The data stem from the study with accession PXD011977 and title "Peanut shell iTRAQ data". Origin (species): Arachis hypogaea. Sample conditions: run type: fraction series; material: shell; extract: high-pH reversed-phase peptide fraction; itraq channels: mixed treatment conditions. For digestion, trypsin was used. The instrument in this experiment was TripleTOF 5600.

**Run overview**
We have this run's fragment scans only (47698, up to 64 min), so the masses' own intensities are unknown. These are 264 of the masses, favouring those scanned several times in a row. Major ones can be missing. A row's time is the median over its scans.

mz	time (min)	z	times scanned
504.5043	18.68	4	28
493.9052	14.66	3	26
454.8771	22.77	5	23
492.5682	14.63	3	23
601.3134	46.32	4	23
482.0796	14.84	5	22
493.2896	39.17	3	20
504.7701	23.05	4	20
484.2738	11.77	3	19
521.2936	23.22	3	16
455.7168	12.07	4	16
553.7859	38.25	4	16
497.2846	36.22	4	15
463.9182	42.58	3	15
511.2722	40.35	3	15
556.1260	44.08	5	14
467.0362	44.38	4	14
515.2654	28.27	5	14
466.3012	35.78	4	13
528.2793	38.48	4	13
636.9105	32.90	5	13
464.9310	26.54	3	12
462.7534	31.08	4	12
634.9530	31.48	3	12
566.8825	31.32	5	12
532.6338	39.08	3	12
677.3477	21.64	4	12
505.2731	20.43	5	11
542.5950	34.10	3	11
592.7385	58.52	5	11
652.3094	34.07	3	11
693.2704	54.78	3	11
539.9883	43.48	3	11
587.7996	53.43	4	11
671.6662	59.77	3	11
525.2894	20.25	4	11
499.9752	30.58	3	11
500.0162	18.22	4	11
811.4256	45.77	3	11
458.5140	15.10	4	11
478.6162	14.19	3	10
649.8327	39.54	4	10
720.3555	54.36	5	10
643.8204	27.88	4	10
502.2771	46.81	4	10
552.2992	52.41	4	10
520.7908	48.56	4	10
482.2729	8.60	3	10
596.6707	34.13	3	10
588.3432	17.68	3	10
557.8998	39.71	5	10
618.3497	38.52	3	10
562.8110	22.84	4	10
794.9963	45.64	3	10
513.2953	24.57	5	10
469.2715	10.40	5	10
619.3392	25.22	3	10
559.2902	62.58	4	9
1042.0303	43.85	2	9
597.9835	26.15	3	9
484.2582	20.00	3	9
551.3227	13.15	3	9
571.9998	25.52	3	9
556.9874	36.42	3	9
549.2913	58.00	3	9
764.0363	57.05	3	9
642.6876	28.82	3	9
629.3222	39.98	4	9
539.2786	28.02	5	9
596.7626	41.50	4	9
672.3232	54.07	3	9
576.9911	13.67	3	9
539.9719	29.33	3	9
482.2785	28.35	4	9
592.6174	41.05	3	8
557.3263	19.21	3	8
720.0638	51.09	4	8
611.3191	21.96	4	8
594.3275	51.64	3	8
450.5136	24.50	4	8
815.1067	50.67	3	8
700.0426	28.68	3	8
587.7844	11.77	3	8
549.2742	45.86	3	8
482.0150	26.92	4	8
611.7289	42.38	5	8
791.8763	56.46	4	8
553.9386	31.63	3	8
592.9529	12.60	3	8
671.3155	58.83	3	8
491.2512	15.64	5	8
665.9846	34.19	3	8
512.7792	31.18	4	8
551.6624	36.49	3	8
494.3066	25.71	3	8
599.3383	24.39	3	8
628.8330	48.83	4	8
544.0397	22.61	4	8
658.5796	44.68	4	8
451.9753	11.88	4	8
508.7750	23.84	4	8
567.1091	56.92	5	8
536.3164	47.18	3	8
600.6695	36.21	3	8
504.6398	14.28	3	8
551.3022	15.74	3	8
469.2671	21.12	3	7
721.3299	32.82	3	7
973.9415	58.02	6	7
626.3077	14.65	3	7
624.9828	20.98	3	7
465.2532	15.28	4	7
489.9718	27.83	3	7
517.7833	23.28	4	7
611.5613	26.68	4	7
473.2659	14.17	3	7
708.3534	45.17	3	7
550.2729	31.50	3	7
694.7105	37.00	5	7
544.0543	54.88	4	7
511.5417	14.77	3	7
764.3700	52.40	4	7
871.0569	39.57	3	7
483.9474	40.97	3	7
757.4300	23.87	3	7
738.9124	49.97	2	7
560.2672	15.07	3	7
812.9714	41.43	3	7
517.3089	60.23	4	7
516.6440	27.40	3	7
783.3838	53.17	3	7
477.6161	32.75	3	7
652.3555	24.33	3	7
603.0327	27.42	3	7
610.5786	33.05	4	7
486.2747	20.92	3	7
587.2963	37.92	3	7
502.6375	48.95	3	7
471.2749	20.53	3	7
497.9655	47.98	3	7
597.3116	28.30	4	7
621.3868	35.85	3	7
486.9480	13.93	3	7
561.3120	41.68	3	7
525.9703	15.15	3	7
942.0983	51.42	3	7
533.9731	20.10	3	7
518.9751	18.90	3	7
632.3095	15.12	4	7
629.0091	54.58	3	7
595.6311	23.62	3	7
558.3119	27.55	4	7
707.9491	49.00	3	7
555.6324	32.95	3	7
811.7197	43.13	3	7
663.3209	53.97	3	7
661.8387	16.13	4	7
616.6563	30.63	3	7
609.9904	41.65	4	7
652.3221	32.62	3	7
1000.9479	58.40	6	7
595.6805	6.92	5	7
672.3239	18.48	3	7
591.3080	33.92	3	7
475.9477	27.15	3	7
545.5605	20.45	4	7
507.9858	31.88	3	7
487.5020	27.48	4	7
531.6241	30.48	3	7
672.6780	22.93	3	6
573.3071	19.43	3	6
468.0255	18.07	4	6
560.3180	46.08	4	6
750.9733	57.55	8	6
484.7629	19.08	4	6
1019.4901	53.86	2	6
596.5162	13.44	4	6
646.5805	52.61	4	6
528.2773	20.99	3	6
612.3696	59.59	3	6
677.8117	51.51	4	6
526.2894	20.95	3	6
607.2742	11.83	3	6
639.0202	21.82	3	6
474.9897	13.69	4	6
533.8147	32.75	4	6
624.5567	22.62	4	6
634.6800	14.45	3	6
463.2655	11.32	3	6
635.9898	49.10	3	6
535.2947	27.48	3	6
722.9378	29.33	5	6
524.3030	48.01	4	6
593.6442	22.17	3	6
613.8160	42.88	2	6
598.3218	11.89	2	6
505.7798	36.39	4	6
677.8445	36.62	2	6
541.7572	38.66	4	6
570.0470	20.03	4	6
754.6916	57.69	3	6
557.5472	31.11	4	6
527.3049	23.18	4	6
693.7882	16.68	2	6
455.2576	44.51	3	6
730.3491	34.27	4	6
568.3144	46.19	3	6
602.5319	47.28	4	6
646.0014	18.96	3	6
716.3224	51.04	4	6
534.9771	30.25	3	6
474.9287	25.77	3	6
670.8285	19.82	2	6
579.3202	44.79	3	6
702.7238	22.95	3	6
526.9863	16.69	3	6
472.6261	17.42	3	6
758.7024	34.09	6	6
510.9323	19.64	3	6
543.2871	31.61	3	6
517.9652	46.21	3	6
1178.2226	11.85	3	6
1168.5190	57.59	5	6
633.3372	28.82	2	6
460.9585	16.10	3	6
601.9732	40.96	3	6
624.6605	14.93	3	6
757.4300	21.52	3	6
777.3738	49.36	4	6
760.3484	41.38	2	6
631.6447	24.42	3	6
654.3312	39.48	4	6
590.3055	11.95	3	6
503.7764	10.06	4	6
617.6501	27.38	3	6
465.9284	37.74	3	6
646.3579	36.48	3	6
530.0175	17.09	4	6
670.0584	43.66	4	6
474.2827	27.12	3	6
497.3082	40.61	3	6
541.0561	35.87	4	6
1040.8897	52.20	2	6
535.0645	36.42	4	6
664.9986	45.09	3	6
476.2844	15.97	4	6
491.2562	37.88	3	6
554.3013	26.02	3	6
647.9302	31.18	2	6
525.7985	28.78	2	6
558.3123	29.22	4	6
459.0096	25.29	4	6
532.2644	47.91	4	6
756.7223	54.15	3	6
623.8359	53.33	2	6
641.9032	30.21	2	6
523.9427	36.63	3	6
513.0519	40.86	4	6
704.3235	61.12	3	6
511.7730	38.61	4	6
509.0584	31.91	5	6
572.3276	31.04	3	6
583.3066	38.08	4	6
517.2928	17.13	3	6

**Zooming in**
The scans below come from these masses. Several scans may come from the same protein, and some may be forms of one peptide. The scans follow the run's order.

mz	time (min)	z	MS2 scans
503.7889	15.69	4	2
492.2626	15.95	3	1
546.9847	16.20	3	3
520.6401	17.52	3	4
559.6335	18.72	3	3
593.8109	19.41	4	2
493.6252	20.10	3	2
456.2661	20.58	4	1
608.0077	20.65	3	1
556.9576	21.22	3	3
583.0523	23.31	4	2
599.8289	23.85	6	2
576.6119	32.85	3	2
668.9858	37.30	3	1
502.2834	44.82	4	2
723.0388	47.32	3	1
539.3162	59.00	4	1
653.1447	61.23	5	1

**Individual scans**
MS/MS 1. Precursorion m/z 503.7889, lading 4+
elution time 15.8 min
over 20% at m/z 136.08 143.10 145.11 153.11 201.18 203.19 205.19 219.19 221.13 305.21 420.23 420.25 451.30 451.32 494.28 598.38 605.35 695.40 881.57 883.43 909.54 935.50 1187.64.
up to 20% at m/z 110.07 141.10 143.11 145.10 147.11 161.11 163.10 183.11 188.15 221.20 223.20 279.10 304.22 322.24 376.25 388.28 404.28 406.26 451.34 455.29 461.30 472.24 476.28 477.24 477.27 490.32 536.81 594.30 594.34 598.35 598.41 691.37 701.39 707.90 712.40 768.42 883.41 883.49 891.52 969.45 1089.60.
Peaks accounted for: 451.32 is y1; 598.38 is y2; 420.25 is b1; 477.27 is b2; 909.54 is b3; 455.29 is b3 2+; 536.81 is b4 2+; 1187.64 is b5; 594.34 is b5 2+; 707.90 is b7 2+; 695.40 is y3-NH3; 891.52 is b3-H2O; 881.57 is a3; 768.42 is int GK[iTRAQ8plex]YD; 136.08 is imm Y; 305.21 is cleaved tag
First choice: [iTRAQ8plex]-DGK[iTRAQ8plex]YDLNFK[iTRAQ8plex]
Assignment confidence: 0.99
Source protein: phosphopyruvate hydratase (Ahy_B10g105156, A0A444X7E6)

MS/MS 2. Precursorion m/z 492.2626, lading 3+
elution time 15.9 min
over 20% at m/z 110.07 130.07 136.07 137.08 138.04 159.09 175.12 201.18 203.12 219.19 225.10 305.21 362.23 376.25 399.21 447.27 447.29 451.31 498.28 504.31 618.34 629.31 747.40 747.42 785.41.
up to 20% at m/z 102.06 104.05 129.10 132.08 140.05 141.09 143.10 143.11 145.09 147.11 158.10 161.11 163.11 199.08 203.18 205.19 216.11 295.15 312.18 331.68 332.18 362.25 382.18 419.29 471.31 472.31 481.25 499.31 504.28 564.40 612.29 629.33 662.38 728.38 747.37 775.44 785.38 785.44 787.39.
Peaks accounted for: 175.12 is y1; 312.18 is y2; 399.21 is y3; 498.28 is y4; 629.31 is y5; 728.38 is y6; 785.41 is y7; 376.25 is b1; 447.29 is b2; 504.31 is b3; 747.40 is b5; 158.10 is y1-NH3; 295.15 is y2-NH3; 382.18 is y3-NH3; 481.25 is y4-NH3; 612.29 is y5-NH3; 419.29 is a2; 225.10 is int SH; 104.05 is imm M; 110.07 is imm H; 159.09 is imm W; 305.21 is cleaved tag
First choice: [iTRAQ8plex]-AAGWGVMVSHR
Assignment confidence: 0.99
Source protein: phosphopyruvate hydratase (Ahy_B10g105156, A0A444X7E6)

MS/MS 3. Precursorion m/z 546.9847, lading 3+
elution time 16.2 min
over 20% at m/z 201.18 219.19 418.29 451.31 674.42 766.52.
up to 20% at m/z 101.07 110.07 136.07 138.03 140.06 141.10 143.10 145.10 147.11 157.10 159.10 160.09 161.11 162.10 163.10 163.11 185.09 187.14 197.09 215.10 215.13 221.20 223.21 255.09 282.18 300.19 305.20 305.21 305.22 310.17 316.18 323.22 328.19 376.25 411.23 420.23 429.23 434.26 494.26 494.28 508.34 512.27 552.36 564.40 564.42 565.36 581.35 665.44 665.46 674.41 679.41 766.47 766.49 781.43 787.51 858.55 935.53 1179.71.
Peaks accounted for: 451.31 is y1; 565.36 is y2; 781.43 is y4; 418.29 is b1; 674.42 is b3; 787.51 is b4; 858.55 is b5; 101.07 is imm Q; 305.22 is cleaved tag
First choice: [iTRAQ8plex]-LQQLASENK[iTRAQ8plex]
Assignment confidence: 0.99
Source protein: Dihydrolipoamide acetyltransferase component of pyruvate dehydrogenase complex (Ahy_B01g055632, A0A445AWR5)

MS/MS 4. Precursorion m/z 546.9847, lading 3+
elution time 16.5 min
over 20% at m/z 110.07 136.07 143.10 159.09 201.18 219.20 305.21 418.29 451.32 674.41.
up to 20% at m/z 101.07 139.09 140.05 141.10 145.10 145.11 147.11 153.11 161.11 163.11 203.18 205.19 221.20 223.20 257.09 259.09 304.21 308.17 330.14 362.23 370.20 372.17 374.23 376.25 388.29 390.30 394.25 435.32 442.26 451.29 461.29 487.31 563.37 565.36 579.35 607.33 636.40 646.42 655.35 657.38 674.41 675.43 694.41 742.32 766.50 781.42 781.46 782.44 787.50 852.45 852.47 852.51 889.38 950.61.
Same precursor as scan 3 and at about the same time. Shared peaks include scan 3's b1, b3, b4, y1, y2 and y4.
Peaks accounted for: 451.32 is y1; 565.36 is y2; 694.41 is y3; 781.42 is y4; 852.47 is y5; 418.29 is b1; 674.41 is b3; 787.50 is b4; 657.38 is b3-NH3; 390.30 is a1; 646.42 is a3; 101.07 is imm Q; 305.21 is cleaved tag
First choice: [iTRAQ8plex]-LQQLASENK[iTRAQ8plex]
Assignment confidence: 0.99
Source protein: Dihydrolipoamide acetyltransferase component of pyruvate dehydrogenase complex (Ahy_B01g055632, A0A445AWR5)

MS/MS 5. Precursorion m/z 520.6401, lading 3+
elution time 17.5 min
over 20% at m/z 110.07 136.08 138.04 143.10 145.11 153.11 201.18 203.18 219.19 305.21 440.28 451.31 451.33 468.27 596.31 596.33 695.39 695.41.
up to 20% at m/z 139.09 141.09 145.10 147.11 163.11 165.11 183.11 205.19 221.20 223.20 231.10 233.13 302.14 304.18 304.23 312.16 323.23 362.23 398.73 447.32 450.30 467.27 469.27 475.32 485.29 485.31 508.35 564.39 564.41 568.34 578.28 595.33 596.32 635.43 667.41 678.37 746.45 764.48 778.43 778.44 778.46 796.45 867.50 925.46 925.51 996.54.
Peaks accounted for: 451.31 is y1; 564.41 is y2; 635.43 is y3; 764.48 is y4; 468.27 is b1; 596.33 is b2; 695.41 is b3; 796.45 is b4; 925.51 is b5; 996.54 is b6; 746.45 is y4-H2O; 678.37 is b3-NH3; 778.44 is b4-H2O; 440.28 is a1; 568.34 is a2; 667.41 is a3; 302.14 is int TEA; 136.08 is imm Y; 305.21 is cleaved tag
First choice: [iTRAQ8plex]-YQVTEALK[iTRAQ8plex]
Assignment confidence: 0.99
Source protein: Proton pump-interactor (Ahy_A08g040268, A0A445BYS0)

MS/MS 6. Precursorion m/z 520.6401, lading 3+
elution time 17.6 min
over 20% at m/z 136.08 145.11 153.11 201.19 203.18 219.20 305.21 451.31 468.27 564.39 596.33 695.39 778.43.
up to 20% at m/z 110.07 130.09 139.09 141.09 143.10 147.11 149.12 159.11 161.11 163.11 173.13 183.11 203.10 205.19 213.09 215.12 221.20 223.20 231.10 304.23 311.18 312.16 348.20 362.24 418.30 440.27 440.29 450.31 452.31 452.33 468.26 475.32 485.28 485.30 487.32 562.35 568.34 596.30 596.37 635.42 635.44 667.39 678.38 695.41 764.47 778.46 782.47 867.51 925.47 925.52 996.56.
The same precursor as scan 5 and at about the same time. The peaks in common include that scan's b1, b2, b3, y1 and y4.
Peaks accounted for: 451.31 is y1; 564.39 is y2; 635.44 is y3; 764.47 is y4; 468.27 is b1; 596.33 is b2; 695.41 is b3; 925.47 is b5; 996.56 is b6; 678.38 is b3-NH3; 778.43 is b4-H2O; 440.29 is a1; 568.34 is a2; 667.39 is a3; 136.08 is imm Y; 305.21 is cleaved tag; 452.31 is y1 M+1
First choice: [iTRAQ8plex]-YQVTEALK[iTRAQ8plex]
Assignment confidence: 0.99
Source protein: Proton pump-interactor (Ahy_A08g040268, A0A445BYS0)

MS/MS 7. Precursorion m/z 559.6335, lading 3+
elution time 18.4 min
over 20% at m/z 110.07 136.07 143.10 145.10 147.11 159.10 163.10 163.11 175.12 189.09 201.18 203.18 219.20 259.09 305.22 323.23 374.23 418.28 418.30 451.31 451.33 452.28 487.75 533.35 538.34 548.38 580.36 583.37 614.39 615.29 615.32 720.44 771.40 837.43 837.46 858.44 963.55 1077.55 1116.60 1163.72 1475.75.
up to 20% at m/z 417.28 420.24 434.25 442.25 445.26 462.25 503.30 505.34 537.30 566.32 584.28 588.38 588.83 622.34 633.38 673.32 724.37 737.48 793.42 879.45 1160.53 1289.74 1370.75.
Peaks accounted for: 175.12 is y1; 615.32 is y5; 771.40 is y7; 858.44 is y8; 418.30 is b1; 505.34 is b2; 720.44 is b4; 963.55 is b7; 588.38 is b3-H2O; 1370.75 is b11-NH3; 305.22 is cleaved tag
First choice: [iTRAQ8plex]-LSTNVSGVPLDDR
Assignment confidence: 0.99
Source protein: 4-(cytidine 5'-diphospho)-2-C-methyl-D-erythritol kinase (Ahy_A08g037851, A0A445BS37)

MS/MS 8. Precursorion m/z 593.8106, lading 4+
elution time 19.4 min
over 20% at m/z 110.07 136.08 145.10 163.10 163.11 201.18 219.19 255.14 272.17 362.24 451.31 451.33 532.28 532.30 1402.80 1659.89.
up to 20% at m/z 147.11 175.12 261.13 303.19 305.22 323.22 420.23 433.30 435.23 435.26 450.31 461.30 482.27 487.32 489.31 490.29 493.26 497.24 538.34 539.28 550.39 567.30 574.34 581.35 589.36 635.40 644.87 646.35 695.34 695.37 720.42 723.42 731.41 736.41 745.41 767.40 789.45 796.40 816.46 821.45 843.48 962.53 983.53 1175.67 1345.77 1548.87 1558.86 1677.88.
Peaks accounted for: 175.12 is y1; 272.17 is y2; 435.23 is y3; 532.28 is y4; 695.34 is y5; 796.40 is y6; 362.24 is b1; 461.30 is b2; 589.36 is b3; 490.29 is b6 2+; 1175.67 is b8; 644.87 is b9 2+; 1345.77 is b10; 1402.80 is b11; 745.41 is b12 2+; 1677.88 is b14; 255.14 is y2-NH3; 962.53 is b6-NH3; 736.41 is b12-H2O 2+; 1558.86 is b13-H2O; 1659.89 is b14-H2O; 433.30 is a2; 136.08 is imm Y
First choice: [iTRAQ8plex]-GVQYARPVLGGSSTYPYPR
Assignment confidence: 0.99
Source protein: Lipoxygenase (Ahy_A09g046047, A0A445BNU6)

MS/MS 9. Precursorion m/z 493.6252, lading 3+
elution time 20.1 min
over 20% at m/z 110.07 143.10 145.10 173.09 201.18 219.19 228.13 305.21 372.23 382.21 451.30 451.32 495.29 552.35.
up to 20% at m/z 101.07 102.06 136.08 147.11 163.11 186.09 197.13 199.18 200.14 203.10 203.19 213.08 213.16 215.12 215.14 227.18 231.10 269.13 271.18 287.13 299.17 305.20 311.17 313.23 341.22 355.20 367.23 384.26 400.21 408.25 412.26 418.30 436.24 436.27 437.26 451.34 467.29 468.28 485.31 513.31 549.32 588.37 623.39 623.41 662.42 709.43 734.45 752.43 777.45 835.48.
Peaks accounted for: 451.32 is y1; 552.35 is y2; 623.41 is y3; 752.43 is y4; 436.27 is y10 3+; 173.09 is b2; 287.13 is b4; 400.21 is b5; 513.31 is b6; 734.45 is y4-H2O; 835.48 is y5-H2O; 588.37 is y8-NH3 2+; 269.13 is b4-H2O; 382.21 is b5-H2O; 495.29 is b6-H2O; 709.43 is b8-H2O; 145.10 is a2; 372.23 is a5; 485.31 is a6; 186.09 is int AGG; 228.13 is int GGL; 299.17 is int AGGL; 102.06 is imm E; 305.21 is cleaved tag
First choice: TAGGLLLTEATK[iTRAQ8plex]
Assignment confidence: 0.99
Source protein: 20 kDa chaperonin, chloroplastic (Ahy_A03g013724, A0A445DW27)

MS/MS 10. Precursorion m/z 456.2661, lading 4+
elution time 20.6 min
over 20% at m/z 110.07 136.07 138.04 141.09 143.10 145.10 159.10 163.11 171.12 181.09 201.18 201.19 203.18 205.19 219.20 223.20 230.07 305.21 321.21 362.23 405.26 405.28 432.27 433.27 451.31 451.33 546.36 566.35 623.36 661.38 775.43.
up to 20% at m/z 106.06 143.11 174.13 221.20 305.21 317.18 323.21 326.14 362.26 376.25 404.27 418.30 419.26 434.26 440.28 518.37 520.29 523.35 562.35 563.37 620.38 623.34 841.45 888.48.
Peaks accounted for: 451.31 is y1; 566.35 is y2; 623.36 is y3; 419.26 is y5 2+; 362.23 is b1; 433.27 is b2; 546.36 is b3; 661.38 is b4; 775.43 is b5; 888.48 is b6; 405.28 is a2; 518.37 is a3; 305.21 is cleaved tag
First choice: [iTRAQ8plex]-GAIN[Deamidated]NLPTLGDK[iTRAQ8plex]
Assignment confidence: 0.90
Runners-up: [iTRAQ8plex]-GAINN[Deamidated]LPTLGDK[iTRAQ8plex] (prob. 0.10)
Source protein: Lipoxygenase (Ahy_A09g046047, A0A445BNU6)

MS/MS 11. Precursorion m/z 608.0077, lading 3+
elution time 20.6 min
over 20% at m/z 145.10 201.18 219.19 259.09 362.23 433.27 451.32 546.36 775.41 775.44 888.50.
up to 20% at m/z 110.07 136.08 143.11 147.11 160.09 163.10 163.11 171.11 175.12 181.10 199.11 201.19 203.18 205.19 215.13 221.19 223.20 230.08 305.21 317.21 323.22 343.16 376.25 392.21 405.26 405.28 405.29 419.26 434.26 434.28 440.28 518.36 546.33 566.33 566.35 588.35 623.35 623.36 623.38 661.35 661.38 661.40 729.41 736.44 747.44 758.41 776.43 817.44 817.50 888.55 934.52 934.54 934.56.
Same neutral mass as scan 10, at another charge and at about the same time. The peaks in common include that scan's b3, b4, b5, b6, y1, y2, y3 and y5 2+.
Peaks accounted for: 451.32 is y1; 566.35 is y2; 623.36 is y3; 736.44 is y4; 419.26 is y5 2+; 934.56 is y6; 362.23 is b1; 433.27 is b2; 546.36 is b3; 661.38 is b4; 775.44 is b5; 888.50 is b6; 434.28 is y1-NH3; 758.41 is b5-NH3; 405.28 is a2; 518.36 is a3; 343.16 is int IN[Deamidated]N; 305.21 is cleaved tag; 776.43 is b5 M+1
First choice: [iTRAQ8plex]-GAIN[Deamidated]NLPTLGDK[iTRAQ8plex]
Assignment confidence: 0.90
Runners-up: [iTRAQ8plex]-GAINN[Deamidated]LPTLGDK[iTRAQ8plex] (prob. 0.10)
Source protein: Lipoxygenase (Ahy_A09g046047, A0A445BNU6)

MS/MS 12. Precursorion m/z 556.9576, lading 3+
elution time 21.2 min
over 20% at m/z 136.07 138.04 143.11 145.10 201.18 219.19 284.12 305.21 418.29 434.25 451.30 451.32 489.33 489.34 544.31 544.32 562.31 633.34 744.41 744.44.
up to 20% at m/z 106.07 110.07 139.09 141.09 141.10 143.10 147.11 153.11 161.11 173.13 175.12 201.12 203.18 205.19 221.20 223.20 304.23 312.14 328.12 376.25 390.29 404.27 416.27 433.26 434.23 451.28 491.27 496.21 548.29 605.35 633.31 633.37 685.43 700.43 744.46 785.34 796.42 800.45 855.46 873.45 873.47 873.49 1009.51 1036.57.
Peaks accounted for: 175.12 is y1; 416.27 is y3; 544.32 is y4; 744.44 is y6; 873.47 is y7; 1036.57 is y8; 434.25 is b1; 562.31 is b2; 633.34 is b3; 796.42 is b4; 855.46 is y7-H2O; 544.31 is b2-H2O; 605.35 is a3; 136.07 is imm Y; 305.21 is cleaved tag
First choice: [iTRAQ8plex]-EQAYESIQQLR
Assignment confidence: 0.99
Source protein: Proton pump-interactor (Ahy_A08g040268, A0A445BYS0)

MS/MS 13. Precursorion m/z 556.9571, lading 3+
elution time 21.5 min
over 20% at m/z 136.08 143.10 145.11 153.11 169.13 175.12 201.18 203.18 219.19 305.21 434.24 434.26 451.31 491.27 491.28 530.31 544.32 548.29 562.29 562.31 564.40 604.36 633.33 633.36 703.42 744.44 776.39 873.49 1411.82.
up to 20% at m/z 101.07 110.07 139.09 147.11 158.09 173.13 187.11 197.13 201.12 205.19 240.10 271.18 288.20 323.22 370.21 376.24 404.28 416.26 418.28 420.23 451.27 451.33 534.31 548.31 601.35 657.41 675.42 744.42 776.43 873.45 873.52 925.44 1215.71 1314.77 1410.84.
The same precursor as scan 12 and at about the same time. Recurring here: that scan's b1, b2, y1, y3, y4, y6 and y7.
Peaks accounted for: 175.12 is y1; 288.20 is y2; 416.26 is y3; 544.32 is y4; 657.41 is y5; 744.44 is y6; 873.49 is y7; 434.26 is b1; 562.31 is b2; 633.36 is b3; 925.44 is b5; 158.09 is y1-NH3; 271.18 is y2-NH3; 534.31 is a2; 370.21 is int IQQ; 101.07 is imm Q; 136.08 is imm Y
First choice: [iTRAQ8plex]-EQAYESIQQLR
Assignment confidence: 0.99
Source protein: Proton pump-interactor (Ahy_A08g040268, A0A445BYS0)

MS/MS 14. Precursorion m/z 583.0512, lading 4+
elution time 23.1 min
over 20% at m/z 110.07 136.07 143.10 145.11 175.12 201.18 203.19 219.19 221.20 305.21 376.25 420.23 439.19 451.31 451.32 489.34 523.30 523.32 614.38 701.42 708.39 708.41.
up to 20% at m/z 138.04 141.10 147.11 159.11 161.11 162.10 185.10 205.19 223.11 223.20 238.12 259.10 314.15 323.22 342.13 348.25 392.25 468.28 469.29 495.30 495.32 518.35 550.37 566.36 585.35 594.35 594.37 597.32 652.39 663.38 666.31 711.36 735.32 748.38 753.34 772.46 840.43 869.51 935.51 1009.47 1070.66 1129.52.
Peaks accounted for: 451.32 is y1; 614.38 is y2; 701.42 is y3; 772.46 is y4; 869.51 is y5; 376.25 is b1; 523.32 is b2; 594.35 is b3; 708.41 is b4; 1129.52 is b8-NH3; 348.25 is a1; 495.32 is a2; 566.36 is a3; 342.13 is int PDE; 439.19 is int PPDE; 666.31 is int PPDELN; 136.07 is imm Y; 305.21 is cleaved tag
First choice: [iTRAQ8plex]-AFANPPDELNSPASYK[iTRAQ8plex]
Assignment confidence: 0.99
Source protein: DUF3700 domain-containing protein (Ahy_A08g040233, A0A445BYK5)

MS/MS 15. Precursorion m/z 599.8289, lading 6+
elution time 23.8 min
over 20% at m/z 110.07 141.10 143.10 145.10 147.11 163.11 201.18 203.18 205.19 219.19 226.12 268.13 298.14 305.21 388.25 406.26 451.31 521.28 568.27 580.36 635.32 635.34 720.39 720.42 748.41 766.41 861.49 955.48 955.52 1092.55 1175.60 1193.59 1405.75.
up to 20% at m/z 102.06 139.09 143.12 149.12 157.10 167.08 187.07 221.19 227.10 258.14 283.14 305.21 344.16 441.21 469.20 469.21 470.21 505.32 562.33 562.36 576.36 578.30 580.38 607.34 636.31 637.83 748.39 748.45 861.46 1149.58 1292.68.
Peaks accounted for: 451.31 is y1; 580.36 is y2; 766.41 is y4; 406.26 is b1; 521.28 is b2; 578.30 is b3; 635.32 is b4; 748.41 is b5; 861.49 is b6; 562.36 is y2-H2O; 607.34 is a4; 720.42 is a5; 283.14 is int PQG; 469.20 is int PQGGE; 568.27 is int PQGGEV; 102.06 is imm E; 305.21 is cleaved tag
First choice: [iTRAQ8plex]-TDGGILLPSTAQTK[iTRAQ8plex]PQGGEVVAVGEEK[iTRAQ8plex]
Assignment confidence: 0.90
Source protein: 20 kDa chaperonin, chloroplastic (Ahy_A03g013724, A0A445DW27)

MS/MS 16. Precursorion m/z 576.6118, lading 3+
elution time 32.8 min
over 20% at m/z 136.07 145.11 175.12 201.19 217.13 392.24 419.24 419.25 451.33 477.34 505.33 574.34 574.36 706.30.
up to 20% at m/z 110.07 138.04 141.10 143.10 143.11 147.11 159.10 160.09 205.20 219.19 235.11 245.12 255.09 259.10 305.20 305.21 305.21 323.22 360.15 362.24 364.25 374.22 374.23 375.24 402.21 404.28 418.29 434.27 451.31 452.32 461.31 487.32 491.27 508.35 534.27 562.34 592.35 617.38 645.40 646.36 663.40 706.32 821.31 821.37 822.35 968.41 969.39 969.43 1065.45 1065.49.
Peaks accounted for: 175.12 is y1; 419.24 is y3; 534.27 is y4; 706.32 is y6; 968.41 is y8; 1065.45 is y9; 392.24 is b1; 505.33 is b2; 592.35 is b3; 663.40 is b4; 402.21 is y3-NH3; 487.32 is b2-H2O; 574.36 is b3-H2O; 645.40 is b4-H2O; 364.25 is a1; 477.34 is a2; 360.15 is int PFD; 305.21 is cleaved tag
First choice: [iTRAQ8plex]-SISAPFDGDDPFR
Assignment confidence: 0.99
Source protein: Bifunctional fucokinase/fucose pyrophosphorylase (Ahy_B06g081514, A0A444YLC5)

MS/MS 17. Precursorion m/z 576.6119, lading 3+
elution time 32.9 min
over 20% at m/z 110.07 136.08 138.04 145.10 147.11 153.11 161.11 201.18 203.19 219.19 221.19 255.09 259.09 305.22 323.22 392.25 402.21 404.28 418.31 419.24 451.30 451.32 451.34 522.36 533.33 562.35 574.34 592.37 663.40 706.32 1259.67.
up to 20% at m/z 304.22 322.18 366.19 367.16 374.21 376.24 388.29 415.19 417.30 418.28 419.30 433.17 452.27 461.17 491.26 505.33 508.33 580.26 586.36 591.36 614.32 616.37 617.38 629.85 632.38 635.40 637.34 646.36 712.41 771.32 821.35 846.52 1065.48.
The same precursor as scan 16 and at about the same time. Recurring here: that scan's b1, b2, b4, y3 and y6.
Peaks accounted for: 419.24 is y3; 706.32 is y6; 821.35 is y7; 1065.48 is y9; 392.25 is b1; 505.33 is b2; 592.37 is b3; 663.40 is b4; 402.21 is y3-NH3; 305.22 is cleaved tag
First choice: [iTRAQ8plex]-SISAPFDGDDPFR
Assignment confidence: 0.99
Source protein: Bifunctional fucokinase/fucose pyrophosphorylase (Ahy_B06g081514, A0A444YLC5)

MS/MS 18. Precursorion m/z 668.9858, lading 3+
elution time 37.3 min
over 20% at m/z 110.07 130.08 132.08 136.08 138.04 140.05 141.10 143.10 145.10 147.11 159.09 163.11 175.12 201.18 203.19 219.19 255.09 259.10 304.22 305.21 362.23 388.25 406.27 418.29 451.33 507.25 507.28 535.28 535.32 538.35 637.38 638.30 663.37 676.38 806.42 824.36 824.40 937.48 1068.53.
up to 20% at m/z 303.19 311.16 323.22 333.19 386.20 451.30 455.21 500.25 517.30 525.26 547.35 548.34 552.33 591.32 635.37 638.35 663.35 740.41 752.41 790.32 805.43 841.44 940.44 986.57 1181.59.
Peaks accounted for: 175.12 is y1; 303.19 is y2; 507.25 is y4; 638.30 is y5; 824.40 is y6; 937.48 is y7; 406.27 is b1; 535.32 is b2; 663.37 is b3; 940.44 is b5; 1068.53 is b6; 1181.59 is b7; 517.30 is b2-H2O; 635.37 is a3; 663.35 is p-NH3 3+; 136.08 is imm Y; 159.09 is imm W
First choice: [iTRAQ8plex]-TEQYNQLWMGFQR
Assignment confidence: 0.99
Source protein: DUF7725 domain-containing protein (Ahy_B10g103801, A0A444X467)

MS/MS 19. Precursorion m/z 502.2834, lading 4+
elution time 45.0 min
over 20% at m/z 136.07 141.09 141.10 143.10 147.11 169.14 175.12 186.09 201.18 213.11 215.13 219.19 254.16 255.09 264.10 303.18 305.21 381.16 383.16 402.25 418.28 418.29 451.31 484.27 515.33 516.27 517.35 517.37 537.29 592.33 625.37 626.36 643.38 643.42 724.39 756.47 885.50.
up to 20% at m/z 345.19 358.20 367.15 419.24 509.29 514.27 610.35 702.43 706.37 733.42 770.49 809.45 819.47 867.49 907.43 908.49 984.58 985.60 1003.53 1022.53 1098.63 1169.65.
Peaks accounted for: 175.12 is y1; 303.18 is y2; 402.25 is y3; 515.33 is y4; 643.38 is y5; 756.47 is y6; 885.50 is y7; 984.58 is y8; 1098.63 is y9; 1169.65 is y10; 509.29 is b2; 610.35 is b3; 724.39 is b4; 908.49 is b6; 1022.53 is b7; 626.36 is y5-NH3; 867.49 is y7-H2O; 484.27 is y8-NH3 2+; 592.33 is b3-H2O; 706.37 is b4-H2O; 819.47 is b5-H2O; 305.21 is cleaved tag
First choice: [iTRAQ8plex]-FGTNLANVELQLVQR
Assignment confidence: 0.99
Source protein: Lipoxygenase (Ahy_A09g046047, A0A445BNU6)

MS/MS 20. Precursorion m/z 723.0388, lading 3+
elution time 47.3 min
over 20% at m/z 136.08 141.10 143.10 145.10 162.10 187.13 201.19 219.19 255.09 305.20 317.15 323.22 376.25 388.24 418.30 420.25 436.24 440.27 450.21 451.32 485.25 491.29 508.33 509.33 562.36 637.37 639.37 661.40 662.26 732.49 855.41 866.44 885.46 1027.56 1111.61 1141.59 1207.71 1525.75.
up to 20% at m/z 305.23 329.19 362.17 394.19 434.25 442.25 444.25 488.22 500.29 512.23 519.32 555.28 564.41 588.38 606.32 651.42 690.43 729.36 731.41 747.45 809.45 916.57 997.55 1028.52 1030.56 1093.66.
Peaks accounted for: no assignments
First choice: unidentified

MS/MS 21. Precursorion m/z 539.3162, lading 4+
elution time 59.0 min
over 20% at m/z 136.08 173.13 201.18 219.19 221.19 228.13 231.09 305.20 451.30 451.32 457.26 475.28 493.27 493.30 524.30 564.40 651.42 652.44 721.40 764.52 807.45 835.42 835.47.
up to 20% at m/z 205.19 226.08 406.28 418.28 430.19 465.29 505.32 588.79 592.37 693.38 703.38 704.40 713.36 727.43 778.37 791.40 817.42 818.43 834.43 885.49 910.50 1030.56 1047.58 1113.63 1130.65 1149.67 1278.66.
Peaks accounted for: 451.32 is y1; 564.40 is y2; 651.42 is y3; 764.52 is y4; 493.30 is b2; 592.37 is b3; 721.40 is b4; 835.47 is b5; 1047.58 is b7; 475.28 is b2-H2O; 703.38 is b4-H2O; 817.42 is b5-H2O; 818.43 is b5-NH3; 1030.56 is b7-NH3; 1130.65 is b8-H2O; 465.29 is a2; 807.45 is a5; 228.13 is int NI; 231.09 is int TE; 430.19 is int SVEN; 457.26 is int TEIL
First choice: [iTRAQ8plex]-TSVENIVTEILSIK[iTRAQ8plex]
Assignment confidence: 0.99
Source protein: THO complex subunit 5B (Ahy_A07g034219, A0A445CBI3)

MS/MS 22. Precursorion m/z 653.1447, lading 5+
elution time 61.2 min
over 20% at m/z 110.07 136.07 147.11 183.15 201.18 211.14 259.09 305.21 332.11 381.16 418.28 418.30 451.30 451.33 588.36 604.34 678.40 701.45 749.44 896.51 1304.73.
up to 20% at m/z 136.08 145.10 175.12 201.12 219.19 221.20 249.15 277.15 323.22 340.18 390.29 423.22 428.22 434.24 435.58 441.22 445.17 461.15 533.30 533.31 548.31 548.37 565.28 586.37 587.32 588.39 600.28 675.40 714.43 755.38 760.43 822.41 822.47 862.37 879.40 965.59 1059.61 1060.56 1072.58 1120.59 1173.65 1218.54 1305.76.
Peaks accounted for: 451.33 is y1; 588.39 is y2; 701.45 is y3; 965.59 is y5; 604.34 is y7 2+; 1304.73 is y8; 435.58 is y8 3+; 418.30 is b1; 678.40 is b3; 749.44 is b4; 896.51 is b5; 1059.61 is b6; 390.29 is a1; 332.11 is int SDE; 340.18 is int PLE; 461.15 is int SDEE; 755.38 is int PYAFYI; 110.07 is imm H; 305.21 is cleaved tag
First choice: [iTRAQ8plex]-LPYAFYISDEELLVPLETYLHK[iTRAQ8plex]
Assignment confidence: 0.99
Source protein: NLE domain-containing protein (Ahy_B09g097484, A0A444XPT1)

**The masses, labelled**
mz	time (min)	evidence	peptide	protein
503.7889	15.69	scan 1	[iTRAQ8plex]-DGK[iTRAQ8plex]YDLNFK[iTRAQ8plex]	phosphopyruvate hydratase (A0A444X7E6)
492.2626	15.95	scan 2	[iTRAQ8plex]-AAGWGVMVSHR	phosphopyruvate hydratase (A0A444X7E6)
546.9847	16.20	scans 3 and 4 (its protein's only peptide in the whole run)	[iTRAQ8plex]-LQQLASENK[iTRAQ8plex]	Dihydrolipoamide acetyltransferase component of pyruvate dehydrogenase complex (A0A445AWR5) (rests on one peptide)
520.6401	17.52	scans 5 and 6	[iTRAQ8plex]-YQVTEALK[iTRAQ8plex]	Proton pump-interactor (A0A445BYS0)
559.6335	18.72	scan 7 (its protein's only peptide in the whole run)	[iTRAQ8plex]-LSTNVSGVPLDDR	4-(cytidine 5'-diphospho)-2-C-methyl-D-erythritol kinase (A0A445BS37) (rests on one peptide)
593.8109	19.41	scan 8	[iTRAQ8plex]-GVQYARPVLGGSSTYPYPR	Lipoxygenase (A0A445BNU6)
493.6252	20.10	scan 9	TAGGLLLTEATK[iTRAQ8plex]	20 kDa chaperonin, chloroplastic (A0A445DW27)
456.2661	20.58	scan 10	[iTRAQ8plex]-GAIN[Deamidated]NLPTLGDK[iTRAQ8plex] (site uncertain)	Lipoxygenase (A0A445BNU6)
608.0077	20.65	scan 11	[iTRAQ8plex]-GAIN[Deamidated]NLPTLGDK[iTRAQ8plex] (site uncertain)	Lipoxygenase (A0A445BNU6)
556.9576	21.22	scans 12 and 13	[iTRAQ8plex]-EQAYESIQQLR	Proton pump-interactor (A0A445BYS0)
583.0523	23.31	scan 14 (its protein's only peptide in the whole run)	[iTRAQ8plex]-AFANPPDELNSPASYK[iTRAQ8plex]	DUF3700 domain-containing protein (A0A445BYK5) (rests on one peptide)
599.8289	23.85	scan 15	[iTRAQ8plex]-TDGGILLPSTAQTK[iTRAQ8plex]PQGGEVVAVGEEK[iTRAQ8plex]	20 kDa chaperonin, chloroplastic (A0A445DW27)
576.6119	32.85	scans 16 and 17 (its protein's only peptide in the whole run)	[iTRAQ8plex]-SISAPFDGDDPFR	Bifunctional fucokinase/fucose pyrophosphorylase (A0A444YLC5) (rests on one peptide)
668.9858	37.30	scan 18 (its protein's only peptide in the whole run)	[iTRAQ8plex]-TEQYNQLWMGFQR	DUF7725 domain-containing protein (A0A444X467) (rests on one peptide)
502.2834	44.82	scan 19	[iTRAQ8plex]-FGTNLANVELQLVQR	Lipoxygenase (A0A445BNU6)
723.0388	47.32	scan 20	not assigned	-
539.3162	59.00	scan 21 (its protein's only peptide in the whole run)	[iTRAQ8plex]-TSVENIVTEILSIK[iTRAQ8plex]	THO complex subunit 5B (A0A445CBI3) (rests on one peptide)
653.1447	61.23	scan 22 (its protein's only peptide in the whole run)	[iTRAQ8plex]-LPYAFYISDEELLVPLETYLHK[iTRAQ8plex]	NLE domain-containing protein (A0A444XPT1) (rests on one peptide)

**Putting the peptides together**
- Scans 1 and 2: 2 peptides of phosphopyruvate hydratase (Ahy_B10g105156, A0A444X7E6). These scans cover residues 313-321 and 422-432 of its 490 residues.
- Scans 5, 6, 12 and 13: 2 peptides of Proton pump-interactor (Ahy_A08g040268, A0A445BYS0). These scans cover residues 113-120 and 325-335 of its 654 residues.
- Scans 8, 10, 11 and 19: 3 peptides of Lipoxygenase (Ahy_A09g046047, A0A445BNU6). These scans cover residues 80-91, 213-231 and 802-816 of its 855 residues.
- Scans 9 and 15: 2 peptides of 20 kDa chaperonin, chloroplastic (Ahy_A03g013724, A0A445DW27). These scans cover residues 79-105 and 177-188 of its 252 residues.